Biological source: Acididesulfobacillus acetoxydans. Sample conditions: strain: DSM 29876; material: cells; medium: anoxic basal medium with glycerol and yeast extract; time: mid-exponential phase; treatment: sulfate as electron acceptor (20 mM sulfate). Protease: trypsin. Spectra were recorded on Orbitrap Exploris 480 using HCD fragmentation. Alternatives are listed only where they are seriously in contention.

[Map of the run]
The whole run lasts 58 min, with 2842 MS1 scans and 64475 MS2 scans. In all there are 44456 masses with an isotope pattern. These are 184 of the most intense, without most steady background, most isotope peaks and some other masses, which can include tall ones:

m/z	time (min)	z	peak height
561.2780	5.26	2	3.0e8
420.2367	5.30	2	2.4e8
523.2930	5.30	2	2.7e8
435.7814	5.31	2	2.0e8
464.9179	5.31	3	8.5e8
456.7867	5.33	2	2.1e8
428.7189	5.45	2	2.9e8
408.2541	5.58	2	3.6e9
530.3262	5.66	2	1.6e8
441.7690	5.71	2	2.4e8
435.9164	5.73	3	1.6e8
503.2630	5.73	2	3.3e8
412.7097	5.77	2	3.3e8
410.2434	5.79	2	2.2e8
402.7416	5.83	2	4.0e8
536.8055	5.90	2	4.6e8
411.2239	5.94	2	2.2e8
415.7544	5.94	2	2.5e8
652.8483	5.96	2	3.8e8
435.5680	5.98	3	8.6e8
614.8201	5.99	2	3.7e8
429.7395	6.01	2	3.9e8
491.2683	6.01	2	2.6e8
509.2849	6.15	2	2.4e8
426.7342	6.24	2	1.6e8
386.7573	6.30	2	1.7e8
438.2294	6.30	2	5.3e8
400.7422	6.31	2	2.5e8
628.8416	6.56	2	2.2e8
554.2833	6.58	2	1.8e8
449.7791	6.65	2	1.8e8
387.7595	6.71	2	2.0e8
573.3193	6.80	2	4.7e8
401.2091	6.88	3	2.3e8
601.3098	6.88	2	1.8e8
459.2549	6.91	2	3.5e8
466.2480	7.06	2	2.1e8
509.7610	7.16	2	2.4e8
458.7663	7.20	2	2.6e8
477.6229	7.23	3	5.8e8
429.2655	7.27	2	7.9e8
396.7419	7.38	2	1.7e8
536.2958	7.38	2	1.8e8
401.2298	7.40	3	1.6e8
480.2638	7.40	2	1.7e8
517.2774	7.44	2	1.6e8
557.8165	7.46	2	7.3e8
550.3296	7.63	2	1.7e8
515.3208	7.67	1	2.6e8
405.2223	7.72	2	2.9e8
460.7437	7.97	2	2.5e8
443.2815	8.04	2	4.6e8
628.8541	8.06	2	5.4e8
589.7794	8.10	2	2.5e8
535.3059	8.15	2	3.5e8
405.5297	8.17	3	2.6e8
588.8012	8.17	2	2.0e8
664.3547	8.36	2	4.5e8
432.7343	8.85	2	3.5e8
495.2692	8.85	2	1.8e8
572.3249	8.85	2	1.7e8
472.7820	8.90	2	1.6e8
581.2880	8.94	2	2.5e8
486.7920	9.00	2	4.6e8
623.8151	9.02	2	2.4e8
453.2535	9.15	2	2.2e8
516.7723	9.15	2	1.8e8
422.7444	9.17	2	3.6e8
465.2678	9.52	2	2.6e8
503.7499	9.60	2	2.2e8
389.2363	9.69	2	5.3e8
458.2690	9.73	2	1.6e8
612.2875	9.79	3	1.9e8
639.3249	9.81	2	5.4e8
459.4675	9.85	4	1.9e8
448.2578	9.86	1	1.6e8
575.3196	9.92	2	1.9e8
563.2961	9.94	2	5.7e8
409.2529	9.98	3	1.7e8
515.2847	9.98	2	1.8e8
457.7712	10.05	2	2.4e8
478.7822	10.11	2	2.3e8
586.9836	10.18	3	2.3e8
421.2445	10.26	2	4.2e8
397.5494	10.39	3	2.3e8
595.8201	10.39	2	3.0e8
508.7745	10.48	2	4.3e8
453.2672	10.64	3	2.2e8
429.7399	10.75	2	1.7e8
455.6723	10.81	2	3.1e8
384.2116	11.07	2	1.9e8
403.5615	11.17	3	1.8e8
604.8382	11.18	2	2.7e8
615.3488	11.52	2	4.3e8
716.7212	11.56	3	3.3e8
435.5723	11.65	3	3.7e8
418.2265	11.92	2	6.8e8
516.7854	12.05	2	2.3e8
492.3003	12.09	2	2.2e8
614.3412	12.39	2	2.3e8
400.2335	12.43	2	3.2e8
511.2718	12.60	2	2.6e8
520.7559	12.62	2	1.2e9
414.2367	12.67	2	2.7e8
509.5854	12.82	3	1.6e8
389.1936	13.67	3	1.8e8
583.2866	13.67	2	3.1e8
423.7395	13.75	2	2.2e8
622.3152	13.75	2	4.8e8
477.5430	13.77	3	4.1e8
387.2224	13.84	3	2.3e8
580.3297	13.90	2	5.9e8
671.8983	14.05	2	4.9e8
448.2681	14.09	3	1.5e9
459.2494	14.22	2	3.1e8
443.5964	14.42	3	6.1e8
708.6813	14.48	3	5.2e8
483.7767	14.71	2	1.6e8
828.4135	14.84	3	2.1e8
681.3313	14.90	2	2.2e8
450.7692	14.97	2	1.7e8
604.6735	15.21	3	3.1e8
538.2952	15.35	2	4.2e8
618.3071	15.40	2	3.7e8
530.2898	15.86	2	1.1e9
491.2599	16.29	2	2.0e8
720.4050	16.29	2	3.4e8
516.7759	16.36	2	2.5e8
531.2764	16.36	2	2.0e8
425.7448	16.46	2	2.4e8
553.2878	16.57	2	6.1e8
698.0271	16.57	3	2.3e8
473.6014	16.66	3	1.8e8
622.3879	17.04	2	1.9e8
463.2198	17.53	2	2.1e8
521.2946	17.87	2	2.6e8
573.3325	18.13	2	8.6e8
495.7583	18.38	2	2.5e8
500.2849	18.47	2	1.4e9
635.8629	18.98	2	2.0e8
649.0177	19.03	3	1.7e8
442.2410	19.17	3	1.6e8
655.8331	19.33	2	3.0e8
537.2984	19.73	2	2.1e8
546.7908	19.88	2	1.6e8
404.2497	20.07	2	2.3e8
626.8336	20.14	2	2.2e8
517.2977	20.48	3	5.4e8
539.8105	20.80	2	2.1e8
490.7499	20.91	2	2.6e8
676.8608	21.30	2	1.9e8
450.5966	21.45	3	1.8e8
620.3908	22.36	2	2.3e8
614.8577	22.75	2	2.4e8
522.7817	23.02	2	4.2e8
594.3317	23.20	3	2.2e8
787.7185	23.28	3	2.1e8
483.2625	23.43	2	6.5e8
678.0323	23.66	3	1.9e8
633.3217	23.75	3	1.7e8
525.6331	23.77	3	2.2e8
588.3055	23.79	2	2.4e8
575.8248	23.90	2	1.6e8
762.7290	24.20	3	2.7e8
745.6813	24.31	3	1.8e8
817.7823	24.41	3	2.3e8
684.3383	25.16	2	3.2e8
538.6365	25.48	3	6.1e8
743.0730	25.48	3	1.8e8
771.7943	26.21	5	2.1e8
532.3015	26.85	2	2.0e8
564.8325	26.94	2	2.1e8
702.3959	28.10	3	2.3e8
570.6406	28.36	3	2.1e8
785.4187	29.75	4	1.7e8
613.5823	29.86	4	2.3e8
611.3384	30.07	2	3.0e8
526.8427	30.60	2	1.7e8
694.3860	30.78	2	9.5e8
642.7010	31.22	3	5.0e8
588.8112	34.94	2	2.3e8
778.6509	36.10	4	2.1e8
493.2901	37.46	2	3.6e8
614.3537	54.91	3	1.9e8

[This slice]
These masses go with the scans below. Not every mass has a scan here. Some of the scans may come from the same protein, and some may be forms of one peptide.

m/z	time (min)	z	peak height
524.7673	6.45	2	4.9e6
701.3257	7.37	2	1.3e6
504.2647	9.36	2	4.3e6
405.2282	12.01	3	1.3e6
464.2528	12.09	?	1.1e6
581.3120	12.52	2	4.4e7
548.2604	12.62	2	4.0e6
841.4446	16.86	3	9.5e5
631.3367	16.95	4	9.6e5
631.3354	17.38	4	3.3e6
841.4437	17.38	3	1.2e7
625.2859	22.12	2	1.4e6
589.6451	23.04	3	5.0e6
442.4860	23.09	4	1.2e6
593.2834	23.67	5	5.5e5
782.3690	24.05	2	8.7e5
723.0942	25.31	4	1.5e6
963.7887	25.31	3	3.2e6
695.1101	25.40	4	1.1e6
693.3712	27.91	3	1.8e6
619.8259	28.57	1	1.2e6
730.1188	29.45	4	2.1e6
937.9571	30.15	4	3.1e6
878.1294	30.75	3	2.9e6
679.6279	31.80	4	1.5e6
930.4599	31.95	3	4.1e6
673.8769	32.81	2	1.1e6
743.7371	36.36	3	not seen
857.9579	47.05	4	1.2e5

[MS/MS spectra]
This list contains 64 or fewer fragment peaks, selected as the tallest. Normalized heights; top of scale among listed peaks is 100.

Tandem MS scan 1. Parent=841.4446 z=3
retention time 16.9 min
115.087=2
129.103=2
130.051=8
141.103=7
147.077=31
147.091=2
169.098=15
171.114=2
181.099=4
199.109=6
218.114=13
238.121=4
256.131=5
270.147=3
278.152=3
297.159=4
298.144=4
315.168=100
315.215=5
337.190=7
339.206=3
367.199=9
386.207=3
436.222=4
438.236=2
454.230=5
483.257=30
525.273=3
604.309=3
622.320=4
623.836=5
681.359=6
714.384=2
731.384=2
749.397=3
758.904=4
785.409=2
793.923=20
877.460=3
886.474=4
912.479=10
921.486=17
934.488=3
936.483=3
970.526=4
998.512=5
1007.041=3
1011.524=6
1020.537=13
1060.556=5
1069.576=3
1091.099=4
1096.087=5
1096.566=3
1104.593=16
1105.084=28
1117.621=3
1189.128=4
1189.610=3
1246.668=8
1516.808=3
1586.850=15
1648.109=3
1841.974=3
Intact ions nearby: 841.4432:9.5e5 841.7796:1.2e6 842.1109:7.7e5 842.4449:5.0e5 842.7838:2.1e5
Peptide candidates: {"KATIKYAHGFEPTAAPSAPTPAPAQ": 0.90}
What each peak is: 130.051 [y1-17], 141.103 [internal AP-28], 147.077 [y1], 169.098 [internal AP], 171.114 [internal PT-28], 181.099 [internal PT-18], 199.109 [internal PT], 218.114 [y2], 238.121 [internal APS-18], 256.131 [internal APS], 270.147 [internal PTA], 297.159 [y3-18], 298.144 [y3-17], 315.168 [y3], 337.190 [internal PAPA], 367.199 [internal APTP], 386.207 [y4], 438.236 [internal PTAAP], 454.230 [internal PSAPT], 483.257 [y5], 525.273 [internal PTAAPS], 623.836 [b11^2], 681.359 [y7], 749.397 [b14-18^2], 785.409 [b15-17^2], 793.923 [b15^2], 877.460 [b17-17^2], 912.479 [b18-18^2], 921.486 [b18^2], 936.483 [y10], 1011.524 [b20-18^2], 1020.537 [b20^2], 1060.556 [y12-18], 1117.621 [b10], 1246.668 [b11], 1586.850 [b15], 1841.974 [b18]

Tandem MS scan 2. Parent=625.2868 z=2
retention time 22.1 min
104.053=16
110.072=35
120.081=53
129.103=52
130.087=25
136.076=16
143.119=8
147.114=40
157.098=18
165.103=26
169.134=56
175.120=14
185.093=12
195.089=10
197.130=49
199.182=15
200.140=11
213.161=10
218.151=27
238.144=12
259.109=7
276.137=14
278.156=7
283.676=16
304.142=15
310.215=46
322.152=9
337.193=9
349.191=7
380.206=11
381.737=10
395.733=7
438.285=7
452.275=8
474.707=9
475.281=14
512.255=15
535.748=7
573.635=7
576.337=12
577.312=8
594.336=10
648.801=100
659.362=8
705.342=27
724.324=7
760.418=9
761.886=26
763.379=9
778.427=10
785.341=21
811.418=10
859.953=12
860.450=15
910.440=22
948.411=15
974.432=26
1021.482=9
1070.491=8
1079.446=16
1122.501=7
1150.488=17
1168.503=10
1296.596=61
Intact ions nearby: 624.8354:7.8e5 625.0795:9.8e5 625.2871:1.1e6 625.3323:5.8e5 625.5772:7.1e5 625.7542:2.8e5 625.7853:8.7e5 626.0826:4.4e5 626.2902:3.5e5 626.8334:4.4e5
Peptide candidates: {"FQSYM(ox)DALMK": 0.98}
What each peak is: 104.053 [imm(M)], 120.081 [imm(F)], 129.103 [y1-18], 130.087 [y1-17], 136.076 [imm(Y)], 147.114 [y1], 259.109 [b2-17], 276.137 [b2], 278.156 [y2], 577.312 [y5], 724.324 [y6], 910.440 [y8-64], 974.432 [y8]

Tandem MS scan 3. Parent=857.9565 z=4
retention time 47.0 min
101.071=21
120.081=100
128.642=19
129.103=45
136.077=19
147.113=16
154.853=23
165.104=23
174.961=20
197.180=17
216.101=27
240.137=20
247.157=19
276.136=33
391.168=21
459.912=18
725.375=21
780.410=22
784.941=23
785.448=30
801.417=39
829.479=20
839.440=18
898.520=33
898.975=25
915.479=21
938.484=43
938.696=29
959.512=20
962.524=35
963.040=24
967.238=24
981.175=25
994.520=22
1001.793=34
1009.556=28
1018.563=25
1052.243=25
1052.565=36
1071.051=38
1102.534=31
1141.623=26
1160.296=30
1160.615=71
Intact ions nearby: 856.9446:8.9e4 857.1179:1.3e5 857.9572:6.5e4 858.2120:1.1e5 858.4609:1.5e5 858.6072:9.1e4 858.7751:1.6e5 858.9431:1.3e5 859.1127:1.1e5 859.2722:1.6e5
Peptide candidates: {"FQDALKQQGMTEQELLDFLALYQKVSTGVK": 0.90}
What each peak is: 101.071 [imm(Q)], 120.081 [imm(F)], 129.103 [y1-18], 136.077 [imm(Y)], 147.113 [y1], 276.136 [b2], 391.168 [b3], 784.941 [y14^2], 785.448 [y14^2 M+1], 829.479 [y8-17], 959.512 [b8], 962.524 [y17^2], 1009.556 [y9], 1141.623 [y20^2]

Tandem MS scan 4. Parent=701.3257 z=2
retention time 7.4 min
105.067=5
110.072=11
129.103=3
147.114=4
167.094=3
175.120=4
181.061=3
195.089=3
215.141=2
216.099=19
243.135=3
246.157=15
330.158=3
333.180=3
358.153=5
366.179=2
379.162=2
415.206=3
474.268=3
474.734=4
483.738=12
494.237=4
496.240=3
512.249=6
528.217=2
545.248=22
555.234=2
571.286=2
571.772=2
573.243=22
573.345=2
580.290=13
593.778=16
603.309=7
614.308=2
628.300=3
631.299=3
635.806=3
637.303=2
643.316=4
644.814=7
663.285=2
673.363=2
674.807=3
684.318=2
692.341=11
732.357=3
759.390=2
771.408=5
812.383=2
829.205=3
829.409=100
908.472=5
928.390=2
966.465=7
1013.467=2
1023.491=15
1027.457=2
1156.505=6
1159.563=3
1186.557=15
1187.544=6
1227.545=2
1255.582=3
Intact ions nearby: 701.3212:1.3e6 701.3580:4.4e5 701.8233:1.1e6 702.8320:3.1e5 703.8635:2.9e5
Peptide candidates: {"SQYGHPEEVEAR": 0.99}
What each peak is: 110.072 [imm(H)], 167.094 [internal GH-28], 175.120 [y1], 195.089 [internal GH], 216.099 [b2], 246.157 [y2], 358.153 [internal YGH], 379.162 [b3], 415.206 [y7^2], 474.268 [y4], 474.734 [y8-18^2], 483.738 [y8^2], 512.249 [y9^2], 545.248 [a5], 555.234 [b5-18], 573.243 [b5], 593.778 [y10^2], 603.309 [y5], 732.357 [y6], 812.383 [y7-17], 829.409 [y7], 928.390 [b8], 966.465 [y8], 1023.491 [y9], 1027.457 [b9], 1156.505 [b10], 1186.557 [y10], 1227.545 [b11]
Looks chimeric with: IEGGHHKFYGEK, charge 2, m/z 701.35; its peaks: 147.114 [y1], 243.135 [b2], 333.180 [y3], 494.237 [b5], 496.240 [y4], 631.299 [b6], 643.316 [y5], 759.390 [b7], 771.408 [y6], 908.472 [y7], 1159.563 [y10]

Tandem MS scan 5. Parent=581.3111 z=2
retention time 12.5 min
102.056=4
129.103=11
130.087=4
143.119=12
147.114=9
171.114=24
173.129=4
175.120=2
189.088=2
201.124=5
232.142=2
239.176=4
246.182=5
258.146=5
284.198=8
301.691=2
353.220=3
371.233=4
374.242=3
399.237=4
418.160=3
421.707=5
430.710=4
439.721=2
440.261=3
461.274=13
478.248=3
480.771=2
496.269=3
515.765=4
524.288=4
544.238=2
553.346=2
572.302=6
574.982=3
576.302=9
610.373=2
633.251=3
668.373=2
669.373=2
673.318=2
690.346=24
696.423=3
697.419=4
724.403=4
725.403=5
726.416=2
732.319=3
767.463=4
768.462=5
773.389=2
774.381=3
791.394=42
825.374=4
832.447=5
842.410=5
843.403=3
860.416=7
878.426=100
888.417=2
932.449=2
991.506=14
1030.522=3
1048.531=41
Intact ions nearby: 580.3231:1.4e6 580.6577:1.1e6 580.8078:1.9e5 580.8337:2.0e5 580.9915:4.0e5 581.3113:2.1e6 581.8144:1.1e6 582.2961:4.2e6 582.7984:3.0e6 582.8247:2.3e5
Peptide candidates: {"LGLSTNDSQVK": 0.99}
What each peak is: 129.103 [y1-18], 130.087 [y1-17], 143.119 [a2], 147.114 [y1], 171.114 [b2], 173.129 [internal LS-28], 189.088 [internal ST], 201.124 [internal LS], 246.182 [y2], 258.146 [internal GLS], 284.198 [b3], 353.220 [b4-18], 371.233 [b4], 374.242 [y3], 418.160 [internal STND], 430.710 [y8-18^2], 439.721 [y8^2], 461.274 [y4], 515.765 [y10-18^2], 572.302 [precursor-18^2], 576.302 [y5], 673.318 [y6-17], 690.346 [y6], 773.389 [y7-18], 791.394 [y7], 860.416 [y8-18], 878.426 [y8], 991.506 [y9], 1030.522 [y10-18], 1048.531 [y10]

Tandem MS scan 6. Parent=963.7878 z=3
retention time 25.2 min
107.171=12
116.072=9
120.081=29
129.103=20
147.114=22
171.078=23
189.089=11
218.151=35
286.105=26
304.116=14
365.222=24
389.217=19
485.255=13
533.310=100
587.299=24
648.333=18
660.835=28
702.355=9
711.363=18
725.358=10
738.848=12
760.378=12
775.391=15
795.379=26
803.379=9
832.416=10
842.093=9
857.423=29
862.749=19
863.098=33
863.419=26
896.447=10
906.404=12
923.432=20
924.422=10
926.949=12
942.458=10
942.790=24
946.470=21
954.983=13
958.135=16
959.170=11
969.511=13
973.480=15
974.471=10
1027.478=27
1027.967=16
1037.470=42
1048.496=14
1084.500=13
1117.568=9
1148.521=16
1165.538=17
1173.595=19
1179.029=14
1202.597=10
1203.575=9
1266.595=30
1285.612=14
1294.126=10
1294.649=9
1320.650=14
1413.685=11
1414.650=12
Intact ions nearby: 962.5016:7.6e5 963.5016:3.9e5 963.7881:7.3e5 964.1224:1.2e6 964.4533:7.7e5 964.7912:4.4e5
Peptide candidates: {"STDPGSKDKGGELGFFTQNQM(ox)DPAFAK": 0.99}
What each peak is: 120.081 [imm(F)], 129.103 [y1-18], 147.114 [y1], 171.078 [b2-18], 189.089 [b2], 218.151 [y2], 286.105 [b3-18], 304.116 [b3], 365.222 [y3], 533.310 [y5], 648.333 [y6], 738.848 [b15^2], 795.379 [y7], 803.379 [b16-18^2], 857.423 [y15-17^2], 862.749 [y24^3], 906.404 [y8-17], 923.432 [y8], 926.949 [b18^2], 942.458 [precursor-64^3], 942.790 [precursor-64^3 M+1], 973.480 [b10], 1037.470 [y9], 1148.521 [y10-17], 1165.538 [y10], 1179.029 [b22^2], 1266.595 [y11]

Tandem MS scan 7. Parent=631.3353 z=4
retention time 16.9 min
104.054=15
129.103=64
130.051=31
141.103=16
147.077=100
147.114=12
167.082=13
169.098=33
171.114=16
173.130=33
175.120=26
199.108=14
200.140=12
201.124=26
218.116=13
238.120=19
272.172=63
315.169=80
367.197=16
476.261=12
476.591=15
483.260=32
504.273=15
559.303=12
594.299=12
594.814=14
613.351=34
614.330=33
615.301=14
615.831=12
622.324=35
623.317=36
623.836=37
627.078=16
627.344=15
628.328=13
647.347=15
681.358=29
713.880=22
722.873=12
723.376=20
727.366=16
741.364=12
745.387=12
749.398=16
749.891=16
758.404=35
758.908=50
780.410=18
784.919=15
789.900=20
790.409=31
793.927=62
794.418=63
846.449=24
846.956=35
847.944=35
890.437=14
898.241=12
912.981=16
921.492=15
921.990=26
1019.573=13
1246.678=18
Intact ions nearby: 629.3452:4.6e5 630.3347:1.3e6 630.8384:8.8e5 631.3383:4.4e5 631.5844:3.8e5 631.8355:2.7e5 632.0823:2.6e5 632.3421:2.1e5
Same neutral mass as scan 1, in a different charge state and at about the same time. Recurring here: scan 1's b11^2, b15^2, b18^2, y1, y2, y3, y5 and y7.
Peptide candidates: {"KATIKYAHGFEPTAAPSAPTPAPAQ": 0.90}
What each peak is: 130.051 [y1-17], 147.077 [y1], 200.140 [b2], 218.116 [y2], 315.169 [y3], 367.197 [internal APTP], 483.260 [y5], 623.836 [b11^2], 627.078 [precursor-17^4], 681.358 [y7], 713.880 [b13-18^2], 722.873 [b13^2], 723.376 [b13^2 M+1], 749.398 [b14-18^2], 749.891 [b14-17^2], 758.404 [b14^2], 758.908 [b14^2 M+1], 784.919 [b15-18^2], 793.927 [b15^2], 912.981 [b18-17^2], 921.492 [b18^2], 921.990 [b18^2 M+1], 1246.678 [b11]

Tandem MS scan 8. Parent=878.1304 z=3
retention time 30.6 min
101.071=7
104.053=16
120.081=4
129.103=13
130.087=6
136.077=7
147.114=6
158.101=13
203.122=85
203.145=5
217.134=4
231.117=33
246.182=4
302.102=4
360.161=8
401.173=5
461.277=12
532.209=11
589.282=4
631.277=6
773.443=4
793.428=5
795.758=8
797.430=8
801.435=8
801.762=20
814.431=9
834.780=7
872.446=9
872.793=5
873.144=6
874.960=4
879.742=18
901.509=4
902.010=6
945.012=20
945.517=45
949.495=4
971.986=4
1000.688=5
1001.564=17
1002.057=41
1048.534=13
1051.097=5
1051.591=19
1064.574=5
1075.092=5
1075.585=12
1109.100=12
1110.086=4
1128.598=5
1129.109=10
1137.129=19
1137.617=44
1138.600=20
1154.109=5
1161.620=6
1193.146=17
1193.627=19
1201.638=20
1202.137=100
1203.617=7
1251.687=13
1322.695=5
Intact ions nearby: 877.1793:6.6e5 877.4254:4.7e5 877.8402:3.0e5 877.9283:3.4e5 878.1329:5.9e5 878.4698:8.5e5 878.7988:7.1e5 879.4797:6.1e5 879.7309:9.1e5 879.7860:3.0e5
Against scan 5, the neutral mass is about 1470.76 Da heavier. Shared peaks include that scan's y1, y2, y4 and y10.
Peptide candidates: {"MVEGDVISQEVRKLGLSTNDSQVK": 0.90}
What each peak is: 101.071 [imm(Q)], 104.053 [imm(M)], 129.103 [y1-18], 130.087 [y1-17], 147.114 [y1], 203.122 [a2], 231.117 [b2], 246.182 [y2], 302.102 [internal EGD], 360.161 [b3], 461.277 [y4], 532.209 [b5], 631.277 [b6], 872.446 [precursor-17^3], 901.509 [y16^2], 902.010 [y16^2 M+1], 945.012 [y17^2], 1001.564 [y18^2], 1048.534 [y10], 1051.097 [y19^2], 1128.598 [y21-17^2], 1129.109 [y21-17^2 M+1], 1137.129 [y21^2], 1161.620 [y11], 1193.146 [y22-17^2], 1201.638 [y22^2]

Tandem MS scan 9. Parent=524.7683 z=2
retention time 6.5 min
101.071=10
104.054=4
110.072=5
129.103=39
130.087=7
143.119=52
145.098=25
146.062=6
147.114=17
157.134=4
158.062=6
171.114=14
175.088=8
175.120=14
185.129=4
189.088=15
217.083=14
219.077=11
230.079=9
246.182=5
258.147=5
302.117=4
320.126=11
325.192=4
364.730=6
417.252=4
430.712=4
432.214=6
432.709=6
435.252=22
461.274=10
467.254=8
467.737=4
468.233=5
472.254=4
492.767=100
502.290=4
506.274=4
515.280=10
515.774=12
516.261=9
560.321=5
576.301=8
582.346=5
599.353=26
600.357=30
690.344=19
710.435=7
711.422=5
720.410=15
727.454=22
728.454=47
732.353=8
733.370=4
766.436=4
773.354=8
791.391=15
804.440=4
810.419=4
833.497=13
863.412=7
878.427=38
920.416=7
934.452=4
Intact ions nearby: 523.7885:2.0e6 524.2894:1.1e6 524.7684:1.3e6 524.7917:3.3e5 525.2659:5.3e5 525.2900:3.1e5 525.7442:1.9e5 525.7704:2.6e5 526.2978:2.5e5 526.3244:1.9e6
Against scan 5, this peptide measures about 113.09 Da lighter. Shared peaks include that scan's y1, y2, y4, y5, y6, y7 and y8. Shifted by that mass: that scan's b3 to 171.114 (b2 here), b4 to 258.147 (b3 here).
Peptide candidates: {"GLSTNDSQVK": 0.99}
What each peak is: 101.071 [imm(Q)], 129.103 [y1-18], 130.087 [y1-17], 143.119 [a2], 147.114 [y1], 171.114 [b2], 246.182 [y2], 258.147 [b3], 430.712 [y8-18^2], 461.274 [y4], 516.261 [precursor-17^2], 576.301 [y5], 690.344 [y6], 791.391 [y7], 878.427 [y8]

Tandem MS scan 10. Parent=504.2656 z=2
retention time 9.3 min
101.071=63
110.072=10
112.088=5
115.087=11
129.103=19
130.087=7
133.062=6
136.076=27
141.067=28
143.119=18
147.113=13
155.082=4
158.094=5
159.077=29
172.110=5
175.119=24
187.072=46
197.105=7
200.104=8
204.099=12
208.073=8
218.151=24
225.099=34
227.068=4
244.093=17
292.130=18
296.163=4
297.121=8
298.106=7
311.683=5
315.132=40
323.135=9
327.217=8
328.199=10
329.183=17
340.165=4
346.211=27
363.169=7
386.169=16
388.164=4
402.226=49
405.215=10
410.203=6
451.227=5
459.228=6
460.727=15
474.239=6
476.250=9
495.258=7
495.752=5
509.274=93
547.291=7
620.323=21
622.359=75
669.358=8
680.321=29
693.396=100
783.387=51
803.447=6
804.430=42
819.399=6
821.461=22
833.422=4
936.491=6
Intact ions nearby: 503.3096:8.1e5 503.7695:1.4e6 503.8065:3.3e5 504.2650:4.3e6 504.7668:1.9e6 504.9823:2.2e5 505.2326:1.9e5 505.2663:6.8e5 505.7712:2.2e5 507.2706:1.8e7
Peptide candidates: {"ADQALYQAK": 0.99}
What each peak is: 101.071 [imm(Q)], 129.103 [y1-18], 130.087 [y1-17], 136.076 [imm(Y)], 147.113 [y1], 159.077 [a2], 172.110 [internal QA-28], 187.072 [b2], 200.104 [internal QA], 218.151 [y2], 244.093 [internal DQ], 292.130 [internal YQ], 297.121 [b3-18], 298.106 [b3-17], 311.683 [y5^2], 315.132 [b3], 328.199 [y3-18], 329.183 [y3-17], 346.211 [y3], 363.169 [internal YQA], 386.169 [b4], 405.215 [internal LYQ], 476.250 [internal QALY], 495.258 [precursor-18^2], 495.752 [precursor-17^2], 509.274 [y4], 622.359 [y5], 693.396 [y6], 804.430 [y7-17], 821.461 [y7], 936.491 [y8]

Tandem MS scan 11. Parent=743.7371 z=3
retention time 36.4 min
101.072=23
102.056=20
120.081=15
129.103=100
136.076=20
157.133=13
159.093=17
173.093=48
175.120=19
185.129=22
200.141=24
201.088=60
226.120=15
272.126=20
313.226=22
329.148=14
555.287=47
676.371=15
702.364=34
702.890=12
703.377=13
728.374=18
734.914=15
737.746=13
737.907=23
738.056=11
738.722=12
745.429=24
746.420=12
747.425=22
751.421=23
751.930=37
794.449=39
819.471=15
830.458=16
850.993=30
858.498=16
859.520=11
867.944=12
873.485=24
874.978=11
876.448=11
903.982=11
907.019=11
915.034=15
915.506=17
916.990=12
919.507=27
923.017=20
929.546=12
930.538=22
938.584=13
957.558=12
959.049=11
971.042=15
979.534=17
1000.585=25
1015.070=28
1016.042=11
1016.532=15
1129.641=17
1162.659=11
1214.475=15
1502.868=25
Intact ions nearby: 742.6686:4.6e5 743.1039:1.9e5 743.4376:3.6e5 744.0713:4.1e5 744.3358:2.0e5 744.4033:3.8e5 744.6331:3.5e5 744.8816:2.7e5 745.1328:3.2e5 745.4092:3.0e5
Peptide candidates: {"AEAEQIIAELNKGANFAQLAK": 0.90}
What each peak is: 101.072 [imm(Q)], 102.056 [imm(E)], 120.081 [imm(F)], 129.103 [y1-18], 173.093 [a2], 201.088 [b2], 272.126 [b3], 329.148 [internal AEQ], 737.746 [precursor-18^3], 737.907 [y14^2], 738.056 [precursor-17^3], 794.449 [y15^2], 850.993 [y16^2], 915.034 [y17^2], 919.507 [y9], 971.042 [y18-17^2], 979.534 [y18^2], 1015.070 [y19^2]
Looks chimeric with: AKIAVGSVPIYQAAIEAIEKR, charge 3, m/z 743.10; its peaks: 175.120 [y1], 200.141 [b2], 313.226 [b3], 745.429 [y6], 929.546 [y8], 1000.585 [y9]

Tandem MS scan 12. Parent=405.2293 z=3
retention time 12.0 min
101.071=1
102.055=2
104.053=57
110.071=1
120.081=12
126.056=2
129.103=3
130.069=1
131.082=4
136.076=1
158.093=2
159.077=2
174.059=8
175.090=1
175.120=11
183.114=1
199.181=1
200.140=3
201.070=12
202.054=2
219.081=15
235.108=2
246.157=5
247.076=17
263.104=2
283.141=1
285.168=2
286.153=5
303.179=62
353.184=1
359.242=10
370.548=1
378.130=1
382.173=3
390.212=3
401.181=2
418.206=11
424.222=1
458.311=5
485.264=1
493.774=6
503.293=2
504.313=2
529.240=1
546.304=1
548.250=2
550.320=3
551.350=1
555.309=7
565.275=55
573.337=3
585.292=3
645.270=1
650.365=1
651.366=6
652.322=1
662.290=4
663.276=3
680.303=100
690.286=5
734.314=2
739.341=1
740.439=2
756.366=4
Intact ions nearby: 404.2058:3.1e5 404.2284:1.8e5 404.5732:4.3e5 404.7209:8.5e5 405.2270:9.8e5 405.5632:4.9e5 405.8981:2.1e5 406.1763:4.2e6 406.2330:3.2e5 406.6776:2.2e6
Peptide candidates: {"NLRQEDVLAR": 0.90}
What each peak is: 101.071 [imm(Q)], 102.055 [imm(E)], 158.093 [y1-17], 175.120 [y1], 200.140 [a2], 246.157 [y2], 359.242 [y3], 458.311 [y4], 485.264 [y8-17^2], 493.774 [y8^2], 550.320 [y9^2], 573.337 [y5], 739.341 [b6-17], 756.366 [b6]

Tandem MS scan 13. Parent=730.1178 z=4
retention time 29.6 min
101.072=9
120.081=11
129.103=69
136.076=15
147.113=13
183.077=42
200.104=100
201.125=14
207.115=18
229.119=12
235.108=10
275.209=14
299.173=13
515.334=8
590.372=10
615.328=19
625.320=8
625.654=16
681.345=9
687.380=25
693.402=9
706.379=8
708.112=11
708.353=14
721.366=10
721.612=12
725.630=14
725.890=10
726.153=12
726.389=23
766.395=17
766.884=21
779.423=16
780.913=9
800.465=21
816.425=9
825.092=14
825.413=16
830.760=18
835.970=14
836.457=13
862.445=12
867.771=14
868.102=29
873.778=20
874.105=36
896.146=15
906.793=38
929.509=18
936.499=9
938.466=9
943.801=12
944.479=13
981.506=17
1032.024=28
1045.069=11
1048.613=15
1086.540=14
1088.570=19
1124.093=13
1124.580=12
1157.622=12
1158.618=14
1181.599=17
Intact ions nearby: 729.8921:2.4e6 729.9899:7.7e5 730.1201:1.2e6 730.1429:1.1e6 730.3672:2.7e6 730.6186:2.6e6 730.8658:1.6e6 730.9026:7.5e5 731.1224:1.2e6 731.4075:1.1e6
Peptide candidates: {"AQVEQDALTSAKDAKFQSYMDALMKK": 0.99}
What each peak is: 101.072 [imm(Q)], 120.081 [imm(F)], 129.103 [y1-18], 136.076 [imm(Y)], 147.113 [y1], 183.077 [b2-17], 200.104 [b2], 201.125 [internal VE-28], 229.119 [internal VE], 275.209 [y2], 299.173 [b3], 590.372 [y5], 625.654 [y16^3], 681.345 [y11^2], 780.913 [y13^2], 830.760 [y22^3], 873.778 [y23^3], 874.105 [y23^3 M+1], 906.793 [y24^3], 938.466 [b9-18], 981.506 [y17^2], 1032.024 [y18^2], 1086.540 [y9], 1088.570 [y19^2], 1124.093 [y20^2], 1181.599 [y21^2]
Looks chimeric with: RVDKVNAGENYIGDVKDIELGDLVQR, charge 4, m/z 729.65; its peaks: 515.334 [y4], 687.380 [y6], 800.465 [y7], 929.509 [y8], 1157.622 [y10]

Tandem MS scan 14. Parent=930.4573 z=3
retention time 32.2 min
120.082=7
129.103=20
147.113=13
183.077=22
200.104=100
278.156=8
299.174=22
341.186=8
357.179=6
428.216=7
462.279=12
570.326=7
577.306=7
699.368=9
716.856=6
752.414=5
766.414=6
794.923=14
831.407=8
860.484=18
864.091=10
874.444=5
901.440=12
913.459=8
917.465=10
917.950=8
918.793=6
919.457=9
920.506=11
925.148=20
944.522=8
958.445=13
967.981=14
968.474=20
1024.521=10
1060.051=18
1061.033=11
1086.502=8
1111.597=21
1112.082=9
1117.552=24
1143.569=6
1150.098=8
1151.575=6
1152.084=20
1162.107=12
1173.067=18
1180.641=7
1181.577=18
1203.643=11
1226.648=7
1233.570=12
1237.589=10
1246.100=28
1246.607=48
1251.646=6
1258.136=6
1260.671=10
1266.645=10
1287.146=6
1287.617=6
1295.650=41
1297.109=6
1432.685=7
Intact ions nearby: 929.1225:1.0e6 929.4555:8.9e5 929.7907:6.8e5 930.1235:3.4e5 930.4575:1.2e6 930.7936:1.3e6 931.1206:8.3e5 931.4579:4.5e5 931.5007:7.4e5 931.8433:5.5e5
Compared with scan 13, this peptide measures about 128.09 Da lighter. The peaks in common include scan 13's b2, b3 and y1. Moved by the same mass, divided by the ion's charge: scan 13's y5 to 462.279 (y4 here), y9 to 958.445 (y8 here), y13^2 to 716.856 (y12^2 here), y17^2 to 917.465 (y16^2 here), y18^2 to 967.981 (y17^2 here).
Peptide candidates: {"AQVEQDALTSAKDAKFQSYMDALMK": 0.99}
What each peak is: 120.082 [imm(F)], 129.103 [y1-18], 147.113 [y1], 183.077 [b2-17], 200.104 [b2], 278.156 [y2], 299.174 [b3], 357.179 [internal QVE], 428.216 [b4], 462.279 [y4], 577.306 [y5], 716.856 [y12^2], 864.091 [y23^3], 917.465 [y16^2], 958.445 [y8], 967.981 [y17^2], 968.474 [y17^2 M+1], 1024.521 [y18^2], 1060.051 [y19^2], 1086.502 [y9], 1117.552 [y20^2], 1173.067 [y21-17^2], 1181.577 [y21^2], 1233.570 [y10], 1237.589 [y22-17^2], 1246.100 [y22^2], 1246.607 [y22^2 M+1], 1295.650 [y23^2]
Looks chimeric with: PDKKTPKLDELEHGPWPSFVTEIK, charge 3, m/z 931.17; its peaks: 341.186 [b3], 570.326 [b5], 1203.643 [y10], 1260.671 [y11]

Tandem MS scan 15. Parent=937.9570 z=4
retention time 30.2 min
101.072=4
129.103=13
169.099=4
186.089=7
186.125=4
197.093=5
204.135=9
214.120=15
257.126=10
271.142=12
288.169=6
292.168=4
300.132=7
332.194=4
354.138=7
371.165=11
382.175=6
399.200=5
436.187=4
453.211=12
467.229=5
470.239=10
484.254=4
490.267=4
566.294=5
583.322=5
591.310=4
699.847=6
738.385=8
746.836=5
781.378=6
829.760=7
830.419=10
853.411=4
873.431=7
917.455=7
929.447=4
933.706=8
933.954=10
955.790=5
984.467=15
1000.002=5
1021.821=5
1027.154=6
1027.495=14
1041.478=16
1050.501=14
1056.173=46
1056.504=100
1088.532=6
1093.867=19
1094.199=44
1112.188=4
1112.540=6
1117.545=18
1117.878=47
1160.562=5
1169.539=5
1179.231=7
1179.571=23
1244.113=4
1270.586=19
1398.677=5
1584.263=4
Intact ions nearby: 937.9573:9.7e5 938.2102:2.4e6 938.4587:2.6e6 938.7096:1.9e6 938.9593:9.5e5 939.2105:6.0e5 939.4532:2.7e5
Peptide candidates: {"VNGQAISQSDFDQRVAASEALYKTQGMDFTSAQGK": 0.99}
What each peak is: 101.072 [imm(Q)], 129.103 [y1-18], 186.089 [internal GQ], 186.125 [a2], 197.093 [b2-17], 204.135 [y2], 214.120 [b2], 257.126 [internal GQA], 271.142 [b3], 292.168 [internal YK], 300.132 [internal NGQ], 332.194 [y3], 382.175 [b4-17], 399.200 [b4], 453.211 [b5-17], 470.239 [b5], 490.267 [y5], 566.294 [b6-17], 583.322 [b6], 591.310 [y6], 699.847 [y13^2], 738.385 [y7], 781.378 [y14^2], 829.760 [y23^3], 853.411 [y8], 873.431 [y16^2], 929.447 [b18-17^2], 933.706 [precursor-17^4], 933.954 [precursor-17^4 M+1], 984.467 [y27^3], 1027.154 [y28^3], 1027.495 [y28^3 M+1], 1041.478 [y10], 1056.173 [y29^3], 1056.504 [y29^3 M+1], 1093.867 [y30^3], 1094.199 [y30^3 M+1], 1117.545 [y31^3], 1117.878 [y31^3 M+1], 1169.539 [y11], 1179.231 [y33^3], 1179.571 [y33^3 M+1], 1244.113 [y23^2], 1270.586 [y12], 1398.677 [y13]

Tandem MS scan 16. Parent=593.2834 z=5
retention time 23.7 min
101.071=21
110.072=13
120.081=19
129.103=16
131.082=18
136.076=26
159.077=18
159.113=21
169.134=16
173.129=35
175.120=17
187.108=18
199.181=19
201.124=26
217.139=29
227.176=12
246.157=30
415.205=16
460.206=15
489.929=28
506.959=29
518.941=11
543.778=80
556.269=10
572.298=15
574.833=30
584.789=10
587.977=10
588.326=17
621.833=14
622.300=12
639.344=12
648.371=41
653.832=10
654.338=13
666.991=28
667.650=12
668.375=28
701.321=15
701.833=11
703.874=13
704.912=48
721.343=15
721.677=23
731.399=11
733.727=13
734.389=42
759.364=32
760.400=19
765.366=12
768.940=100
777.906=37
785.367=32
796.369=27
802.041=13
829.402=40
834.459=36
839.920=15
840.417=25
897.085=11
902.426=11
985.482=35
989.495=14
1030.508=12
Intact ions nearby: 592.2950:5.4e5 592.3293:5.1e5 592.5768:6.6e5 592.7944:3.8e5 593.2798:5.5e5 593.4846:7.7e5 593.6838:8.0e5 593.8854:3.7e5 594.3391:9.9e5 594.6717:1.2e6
Relative to scan 4, the neutral mass is about 1560.74 Da heavier. Shared peaks include scan 4's y1, y2, y7 and y7^2.
Peptide candidates: {"VSASDVQNYFNAHKSQYGHPEEVEAR": 0.99}
What each peak is: 101.071 [imm(Q)], 110.072 [imm(H)], 120.081 [imm(F)], 136.076 [imm(Y)], 159.113 [a2], 175.120 [y1], 187.108 [b2], 246.157 [y2], 415.205 [y7^2], 460.206 [b5], 556.269 [y14^3], 666.991 [y17^3], 701.321 [y12^2], 721.343 [y18^3], 721.677 [y18^3 M+1], 759.364 [y19^3], 765.366 [y13^2], 802.041 [y20^3], 829.402 [y7], 902.426 [y23^3]

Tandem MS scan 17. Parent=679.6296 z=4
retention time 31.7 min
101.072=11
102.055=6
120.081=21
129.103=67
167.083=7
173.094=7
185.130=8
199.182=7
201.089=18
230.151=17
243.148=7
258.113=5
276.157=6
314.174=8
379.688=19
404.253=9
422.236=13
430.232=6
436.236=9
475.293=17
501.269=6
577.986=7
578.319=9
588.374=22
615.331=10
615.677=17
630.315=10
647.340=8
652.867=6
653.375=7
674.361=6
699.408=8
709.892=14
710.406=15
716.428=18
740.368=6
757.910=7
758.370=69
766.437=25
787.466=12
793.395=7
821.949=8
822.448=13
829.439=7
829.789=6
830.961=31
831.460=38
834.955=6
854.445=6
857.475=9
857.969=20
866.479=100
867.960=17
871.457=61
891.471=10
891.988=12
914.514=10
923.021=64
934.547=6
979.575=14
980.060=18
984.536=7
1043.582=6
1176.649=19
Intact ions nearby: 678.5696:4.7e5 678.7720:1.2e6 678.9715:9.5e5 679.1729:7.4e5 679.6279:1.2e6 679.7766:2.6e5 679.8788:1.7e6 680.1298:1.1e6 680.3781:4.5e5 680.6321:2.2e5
Peptide candidates: {"TKAEAEQIIAELNKGANFAQLAKEK": 0.99}
What each peak is: 101.072 [imm(Q)], 102.055 [imm(E)], 120.081 [imm(F)], 129.103 [y1-18], 173.094 [internal AE-28], 185.130 [internal IA], 201.089 [internal AE], 230.151 [b2], 243.148 [internal NK], 276.157 [y2], 314.174 [internal IAE], 379.688 [b7^2], 404.253 [y3], 430.232 [b4], 436.236 [b8^2], 475.293 [y4], 501.269 [b5], 577.986 [y16^3], 578.319 [y16^3 M+1], 588.374 [y5], 615.677 [y17^3], 630.315 [b6], 652.867 [y12^2], 653.375 [y18^3], 699.408 [y6-17], 709.892 [y13^2], 716.428 [y6], 740.368 [b7-18], 757.910 [y14-17^2], 758.370 [b7], 766.437 [y14^2], 787.466 [y7], 821.949 [y15-18^2], 822.448 [y15-17^2], 829.439 [y23^3], 830.961 [y15^2], 831.460 [y15^2 M+1], 857.475 [y16-18^2], 857.969 [y16-17^2], 866.479 [y16^2], 871.457 [b8], 891.471 [b17^2], 914.514 [y17-17^2], 923.021 [y17^2], 934.547 [y8], 979.575 [y18^2], 984.536 [b9], 1043.582 [y19^2], 1176.649 [y11]

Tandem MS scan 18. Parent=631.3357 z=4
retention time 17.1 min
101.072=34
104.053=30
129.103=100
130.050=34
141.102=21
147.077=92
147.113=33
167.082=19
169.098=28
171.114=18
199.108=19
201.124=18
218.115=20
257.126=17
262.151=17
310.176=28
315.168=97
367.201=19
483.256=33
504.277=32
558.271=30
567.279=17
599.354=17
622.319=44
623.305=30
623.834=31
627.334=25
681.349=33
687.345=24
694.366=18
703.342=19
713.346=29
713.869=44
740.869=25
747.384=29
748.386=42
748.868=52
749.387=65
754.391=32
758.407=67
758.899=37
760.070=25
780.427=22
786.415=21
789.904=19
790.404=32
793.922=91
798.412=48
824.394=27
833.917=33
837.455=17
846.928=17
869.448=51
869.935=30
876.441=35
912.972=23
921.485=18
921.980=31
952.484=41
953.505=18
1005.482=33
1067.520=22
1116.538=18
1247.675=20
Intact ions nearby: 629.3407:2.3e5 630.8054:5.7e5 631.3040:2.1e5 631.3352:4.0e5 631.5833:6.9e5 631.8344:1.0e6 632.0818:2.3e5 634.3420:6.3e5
Same precursor as scan 7 and at about the same time. Shared peaks include scan 7's b11^2, b14^2, b15^2, b18^2, y1, y2, y3 and y5.
Peptide candidates: {"KATIKYAHGFEPTAAPSAPTPAPAQ": 0.90}
What each peak is: 101.072 [imm(Q)], 130.050 [y1-17], 147.077 [y1], 218.115 [y2], 315.168 [y3], 367.201 [internal APTP], 483.256 [y5], 567.279 [y6-17], 623.834 [b11^2], 758.407 [b14^2], 793.922 [b15^2], 912.972 [b18-17^2], 921.485 [b18^2], 921.980 [b18^2 M+1]

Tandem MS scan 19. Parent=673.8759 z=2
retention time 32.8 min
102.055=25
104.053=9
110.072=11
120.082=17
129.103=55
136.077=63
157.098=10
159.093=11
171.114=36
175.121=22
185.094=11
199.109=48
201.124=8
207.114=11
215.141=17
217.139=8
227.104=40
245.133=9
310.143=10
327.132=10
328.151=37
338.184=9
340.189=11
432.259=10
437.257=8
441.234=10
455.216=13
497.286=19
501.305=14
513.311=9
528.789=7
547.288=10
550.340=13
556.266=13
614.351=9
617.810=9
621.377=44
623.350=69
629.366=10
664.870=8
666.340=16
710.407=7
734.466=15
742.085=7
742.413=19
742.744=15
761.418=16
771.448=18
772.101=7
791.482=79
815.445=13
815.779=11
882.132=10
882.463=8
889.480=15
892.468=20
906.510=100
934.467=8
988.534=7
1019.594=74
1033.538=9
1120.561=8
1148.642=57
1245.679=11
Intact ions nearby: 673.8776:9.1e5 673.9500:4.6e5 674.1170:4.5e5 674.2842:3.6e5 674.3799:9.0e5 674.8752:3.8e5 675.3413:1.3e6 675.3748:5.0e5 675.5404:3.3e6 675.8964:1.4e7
Peptide candidates: {"TPELDGLALVYR": 0.99}
What each peak is: 102.055 [imm(E)], 136.077 [imm(Y)], 171.114 [a2], 175.121 [y1], 199.109 [b2], 227.104 [internal PE], 310.143 [b3-18], 328.151 [b3], 338.184 [y2], 340.189 [internal PEL], 437.257 [y3], 441.234 [b4], 455.216 [internal PELD], 550.340 [y4], 556.266 [b5], 614.351 [y11-18^2], 621.377 [y5], 623.350 [y11^2], 664.870 [precursor-18^2], 734.466 [y6], 791.482 [y7], 889.480 [y8-17], 906.510 [y8], 1019.594 [y9], 1148.642 [y10], 1245.679 [y11]

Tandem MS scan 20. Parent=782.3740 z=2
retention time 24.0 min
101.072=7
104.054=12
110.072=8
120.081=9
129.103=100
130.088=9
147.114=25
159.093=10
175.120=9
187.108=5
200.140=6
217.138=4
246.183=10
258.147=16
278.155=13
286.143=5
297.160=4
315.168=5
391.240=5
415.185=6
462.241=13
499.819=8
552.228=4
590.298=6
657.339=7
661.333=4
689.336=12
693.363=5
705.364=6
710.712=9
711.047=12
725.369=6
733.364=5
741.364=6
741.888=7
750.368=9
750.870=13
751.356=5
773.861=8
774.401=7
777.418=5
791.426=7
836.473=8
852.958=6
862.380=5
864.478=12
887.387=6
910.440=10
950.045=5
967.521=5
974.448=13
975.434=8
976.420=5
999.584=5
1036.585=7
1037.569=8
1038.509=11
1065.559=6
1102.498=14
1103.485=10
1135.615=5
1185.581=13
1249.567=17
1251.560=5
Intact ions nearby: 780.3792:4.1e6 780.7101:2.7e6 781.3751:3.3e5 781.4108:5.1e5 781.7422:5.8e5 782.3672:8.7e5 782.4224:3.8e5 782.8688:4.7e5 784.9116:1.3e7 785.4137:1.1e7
Against scan 2, the neutral mass is about 314.17 Da heavier. Shared peaks include scan 2's y1 and y2. Shifted by that mass: that scan's b2 to 590.298 (b5 here).
Peptide candidates: {"DAKFQSYM(ox)DALMK": 0.90}
What each peak is: 101.072 [imm(Q)], 104.054 [imm(M)], 120.081 [imm(F)], 129.103 [y1-18], 130.088 [y1-17], 147.114 [y1], 278.155 [y2], 297.160 [b3-18], 315.168 [b3], 391.240 [y3], 462.241 [b4], 590.298 [b5], 657.339 [y11-64^2], 689.336 [y11^2], 750.368 [precursor-64^2], 750.870 [precursor-64^2 M+1], 773.861 [precursor-17^2], 910.440 [y8-64], 1102.498 [y9], 1249.567 [y10]

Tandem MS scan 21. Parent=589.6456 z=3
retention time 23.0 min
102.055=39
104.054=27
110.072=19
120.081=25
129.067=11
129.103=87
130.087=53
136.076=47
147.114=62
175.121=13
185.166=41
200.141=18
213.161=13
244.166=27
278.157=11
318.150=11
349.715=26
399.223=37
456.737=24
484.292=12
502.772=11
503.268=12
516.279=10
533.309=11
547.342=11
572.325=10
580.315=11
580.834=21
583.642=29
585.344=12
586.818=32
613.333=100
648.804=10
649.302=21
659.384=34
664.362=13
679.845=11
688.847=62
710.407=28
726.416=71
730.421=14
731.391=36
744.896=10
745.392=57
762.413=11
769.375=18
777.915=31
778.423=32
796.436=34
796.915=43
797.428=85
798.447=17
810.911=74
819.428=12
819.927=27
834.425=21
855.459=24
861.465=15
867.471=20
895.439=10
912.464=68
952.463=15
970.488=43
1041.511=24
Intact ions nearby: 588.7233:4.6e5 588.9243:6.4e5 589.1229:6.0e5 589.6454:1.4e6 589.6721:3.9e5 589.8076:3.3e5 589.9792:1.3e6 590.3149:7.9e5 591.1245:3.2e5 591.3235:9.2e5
Peptide candidates: {"VIRDELEDSYRLMK": 0.99}
What each peak is: 102.055 [imm(E)], 104.054 [imm(M)], 129.103 [y1-18], 130.087 [y1-17], 136.076 [imm(Y)], 147.114 [y1], 185.166 [a2], 213.161 [b2], 278.157 [y2], 399.223 [y6^2], 456.737 [y7^2], 484.292 [b4], 547.342 [y4], 583.642 [precursor-18^3], 613.333 [b5], 679.845 [b11-18^2], 688.847 [b11^2], 710.407 [y5], 726.416 [b6], 745.392 [b12^2], 769.375 [y12-17^2], 810.911 [b13^2], 834.425 [y13^2], 855.459 [b7], 895.439 [y7-17], 912.464 [y7], 970.488 [b8], 1041.511 [y8]
Looks chimeric with: GIM(ox)MAGGGSLLR, charge 2, m/z 589.81; its peaks: 175.121 [y1], 318.150 [b3], 659.384 [y7], 730.421 [y8], 861.465 [y9]

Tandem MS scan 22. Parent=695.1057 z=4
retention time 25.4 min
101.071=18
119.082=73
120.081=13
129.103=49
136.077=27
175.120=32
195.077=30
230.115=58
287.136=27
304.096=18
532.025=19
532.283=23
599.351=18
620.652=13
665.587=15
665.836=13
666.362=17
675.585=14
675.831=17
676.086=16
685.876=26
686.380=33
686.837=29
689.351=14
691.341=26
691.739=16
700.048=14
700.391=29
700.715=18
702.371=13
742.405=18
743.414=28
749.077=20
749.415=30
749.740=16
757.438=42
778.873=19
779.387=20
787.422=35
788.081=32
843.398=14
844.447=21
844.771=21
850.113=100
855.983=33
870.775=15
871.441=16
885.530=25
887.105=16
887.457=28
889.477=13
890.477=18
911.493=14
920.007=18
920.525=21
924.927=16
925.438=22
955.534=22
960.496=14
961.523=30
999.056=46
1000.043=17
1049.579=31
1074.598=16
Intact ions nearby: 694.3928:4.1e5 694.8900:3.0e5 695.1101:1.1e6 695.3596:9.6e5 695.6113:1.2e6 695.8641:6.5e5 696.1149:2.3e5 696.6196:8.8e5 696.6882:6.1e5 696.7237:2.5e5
Peptide candidates: {"TQGMDFTSAQGKQAEAQLKNNILQR": 0.99}
What each peak is: 101.071 [imm(Q)], 120.081 [imm(F)], 175.120 [y1], 230.115 [b2], 287.136 [b3], 304.096 [internal GMD], 599.351 [y10^2], 666.362 [y18^3], 700.048 [y19^3], 749.077 [y20^3], 749.415 [y20^3 M+1], 757.438 [y6], 787.422 [y21^3], 850.113 [y23^3], 855.983 [y15^2], 885.530 [y7], 911.493 [y16-17^2], 920.007 [y16^2], 955.534 [y17^2], 999.056 [y18^2], 1049.579 [y19^2]

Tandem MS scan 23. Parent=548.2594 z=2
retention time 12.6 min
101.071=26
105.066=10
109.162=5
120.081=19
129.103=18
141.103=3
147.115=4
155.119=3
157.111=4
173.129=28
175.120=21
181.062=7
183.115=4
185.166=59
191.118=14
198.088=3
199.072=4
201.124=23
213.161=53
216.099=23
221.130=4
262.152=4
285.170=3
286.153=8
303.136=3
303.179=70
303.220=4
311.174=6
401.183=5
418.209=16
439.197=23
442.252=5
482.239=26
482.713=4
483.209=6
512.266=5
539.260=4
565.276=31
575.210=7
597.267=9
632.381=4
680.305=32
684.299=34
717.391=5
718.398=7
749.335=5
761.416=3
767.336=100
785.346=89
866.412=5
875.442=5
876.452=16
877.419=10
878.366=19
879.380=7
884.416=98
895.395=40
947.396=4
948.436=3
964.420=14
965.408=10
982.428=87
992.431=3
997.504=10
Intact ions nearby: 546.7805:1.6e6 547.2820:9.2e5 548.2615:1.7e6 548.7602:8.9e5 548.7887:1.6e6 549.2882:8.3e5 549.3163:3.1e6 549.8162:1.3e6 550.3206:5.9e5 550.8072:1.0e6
Peptide candidates: {"ISQSDFDQR": 0.99}
What each peak is: 101.071 [imm(Q)], 120.081 [imm(F)], 157.111 [y1-18], 173.129 [a2], 175.120 [y1], 183.115 [b2-18], 198.088 [internal SQ-18], 201.124 [b2], 216.099 [internal SQ], 285.170 [y2-18], 286.153 [y2-17], 303.179 [y2], 311.174 [b3-18], 401.183 [y3-17], 418.209 [y3], 439.197 [y7-18^2], 482.713 [y8-18^2], 483.209 [y8-17^2], 539.260 [precursor-18^2], 565.276 [y4], 680.305 [y5], 767.336 [y6], 878.366 [y7-17], 895.395 [y7], 964.420 [y8-18], 965.408 [y8-17], 982.428 [y8]

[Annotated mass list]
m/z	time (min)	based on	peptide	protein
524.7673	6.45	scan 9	GLSTNDSQVK	peptidylprolyl isomerase (A0A8S0XV02)
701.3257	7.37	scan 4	SQYGHPEEVEAR	peptidylprolyl isomerase (A0A8S0XV02)
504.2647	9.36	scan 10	ADQALYQAK	Diguanylate cyclase (GGDEF) domain protein (A0A8S0Y2P7)
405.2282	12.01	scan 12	NLRQEDVLAR	Diguanylate cyclase (GGDEF) domain protein (A0A8S0Y2P7)
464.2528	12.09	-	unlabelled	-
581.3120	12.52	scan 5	LGLSTNDSQVK	peptidylprolyl isomerase (A0A8S0XV02)
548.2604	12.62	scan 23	ISQSDFDQR	peptidylprolyl isomerase (A0A8S0XV02)
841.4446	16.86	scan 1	KATIKYAHGFEPTAAPSAPTPAPAQ	peptidylprolyl isomerase (A0A8S0XV02)
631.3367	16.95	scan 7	KATIKYAHGFEPTAAPSAPTPAPAQ	peptidylprolyl isomerase (A0A8S0XV02)
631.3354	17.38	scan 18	KATIKYAHGFEPTAAPSAPTPAPAQ	peptidylprolyl isomerase (A0A8S0XV02)
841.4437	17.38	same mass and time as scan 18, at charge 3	KATIKYAHGFEPTAAPSAPTPAPAQ	peptidylprolyl isomerase (A0A8S0XV02)
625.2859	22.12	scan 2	FQSYM(ox)DALMK	peptidylprolyl isomerase (A0A8S0XV02)
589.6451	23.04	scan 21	VIRDELEDSYRLMK	HTH ArsR-type DNA-binding domain protein (A0A8S0W425)
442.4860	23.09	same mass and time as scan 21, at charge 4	VIRDELEDSYRLMK	HTH ArsR-type DNA-binding domain protein (A0A8S0W425)
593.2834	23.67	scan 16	VSASDVQNYFNAHKSQYGHPEEVEAR	peptidylprolyl isomerase (A0A8S0XV02)
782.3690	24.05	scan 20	DAKFQSYM(ox)DALMK	peptidylprolyl isomerase (A0A8S0XV02)
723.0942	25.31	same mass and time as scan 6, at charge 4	STDPGSKDKGGELGFFTQNQM(ox)DPAFAK	peptidylprolyl isomerase (A0A8S0XV02)
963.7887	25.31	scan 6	STDPGSKDKGGELGFFTQNQM(ox)DPAFAK	peptidylprolyl isomerase (A0A8S0XV02)
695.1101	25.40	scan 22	TQGMDFTSAQGKQAEAQLKNNILQR	peptidylprolyl isomerase (A0A8S0XV02)
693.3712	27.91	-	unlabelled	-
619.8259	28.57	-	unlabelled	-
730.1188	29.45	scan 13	AQVEQDALTSAKDAKFQSYMDALMKK	peptidylprolyl isomerase (A0A8S0XV02)
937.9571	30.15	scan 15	VNGQAISQSDFDQRVAASEALYKTQGMDFTSAQGK	peptidylprolyl isomerase (A0A8S0XV02)
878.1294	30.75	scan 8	MVEGDVISQEVRKLGLSTNDSQVK	peptidylprolyl isomerase (A0A8S0XV02)
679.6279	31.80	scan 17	TKAEAEQIIAELNKGANFAQLAKEK	peptidylprolyl isomerase (A0A8S0XV02)
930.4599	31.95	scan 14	AQVEQDALTSAKDAKFQSYMDALMK	peptidylprolyl isomerase (A0A8S0XV02)
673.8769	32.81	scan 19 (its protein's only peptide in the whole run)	TPELDGLALVYR	Metallo-beta-lactamase superfamily (A0A8S0W7X5) (rests on one peptide)
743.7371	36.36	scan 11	AEAEQIIAELNKGANFAQLAK	peptidylprolyl isomerase (A0A8S0XV02)
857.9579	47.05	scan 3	FQDALKQQGMTEQELLDFLALYQKVSTGVK	peptidylprolyl isomerase (A0A8S0XV02)

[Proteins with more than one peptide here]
- Scans 1, 2, 3, 4, 5, 6, 7, 8, 9, 11, 13, 14, 15, 16, 17, 18, 20, 22 and 23: 17 peptides of peptidylprolyl isomerase (DEACI_0531, A0A8S0XV02). These scans cover residues 33-104, 120-175, 181-232 and 274-323 of its 323 residues.
- Scans 10 and 12: 2 peptides of Diguanylate cyclase (GGDEF) domain protein (DEACI_1393, A0A8S0Y2P7). These scans cover residues 260-269 and 336-344 of its 354 residues.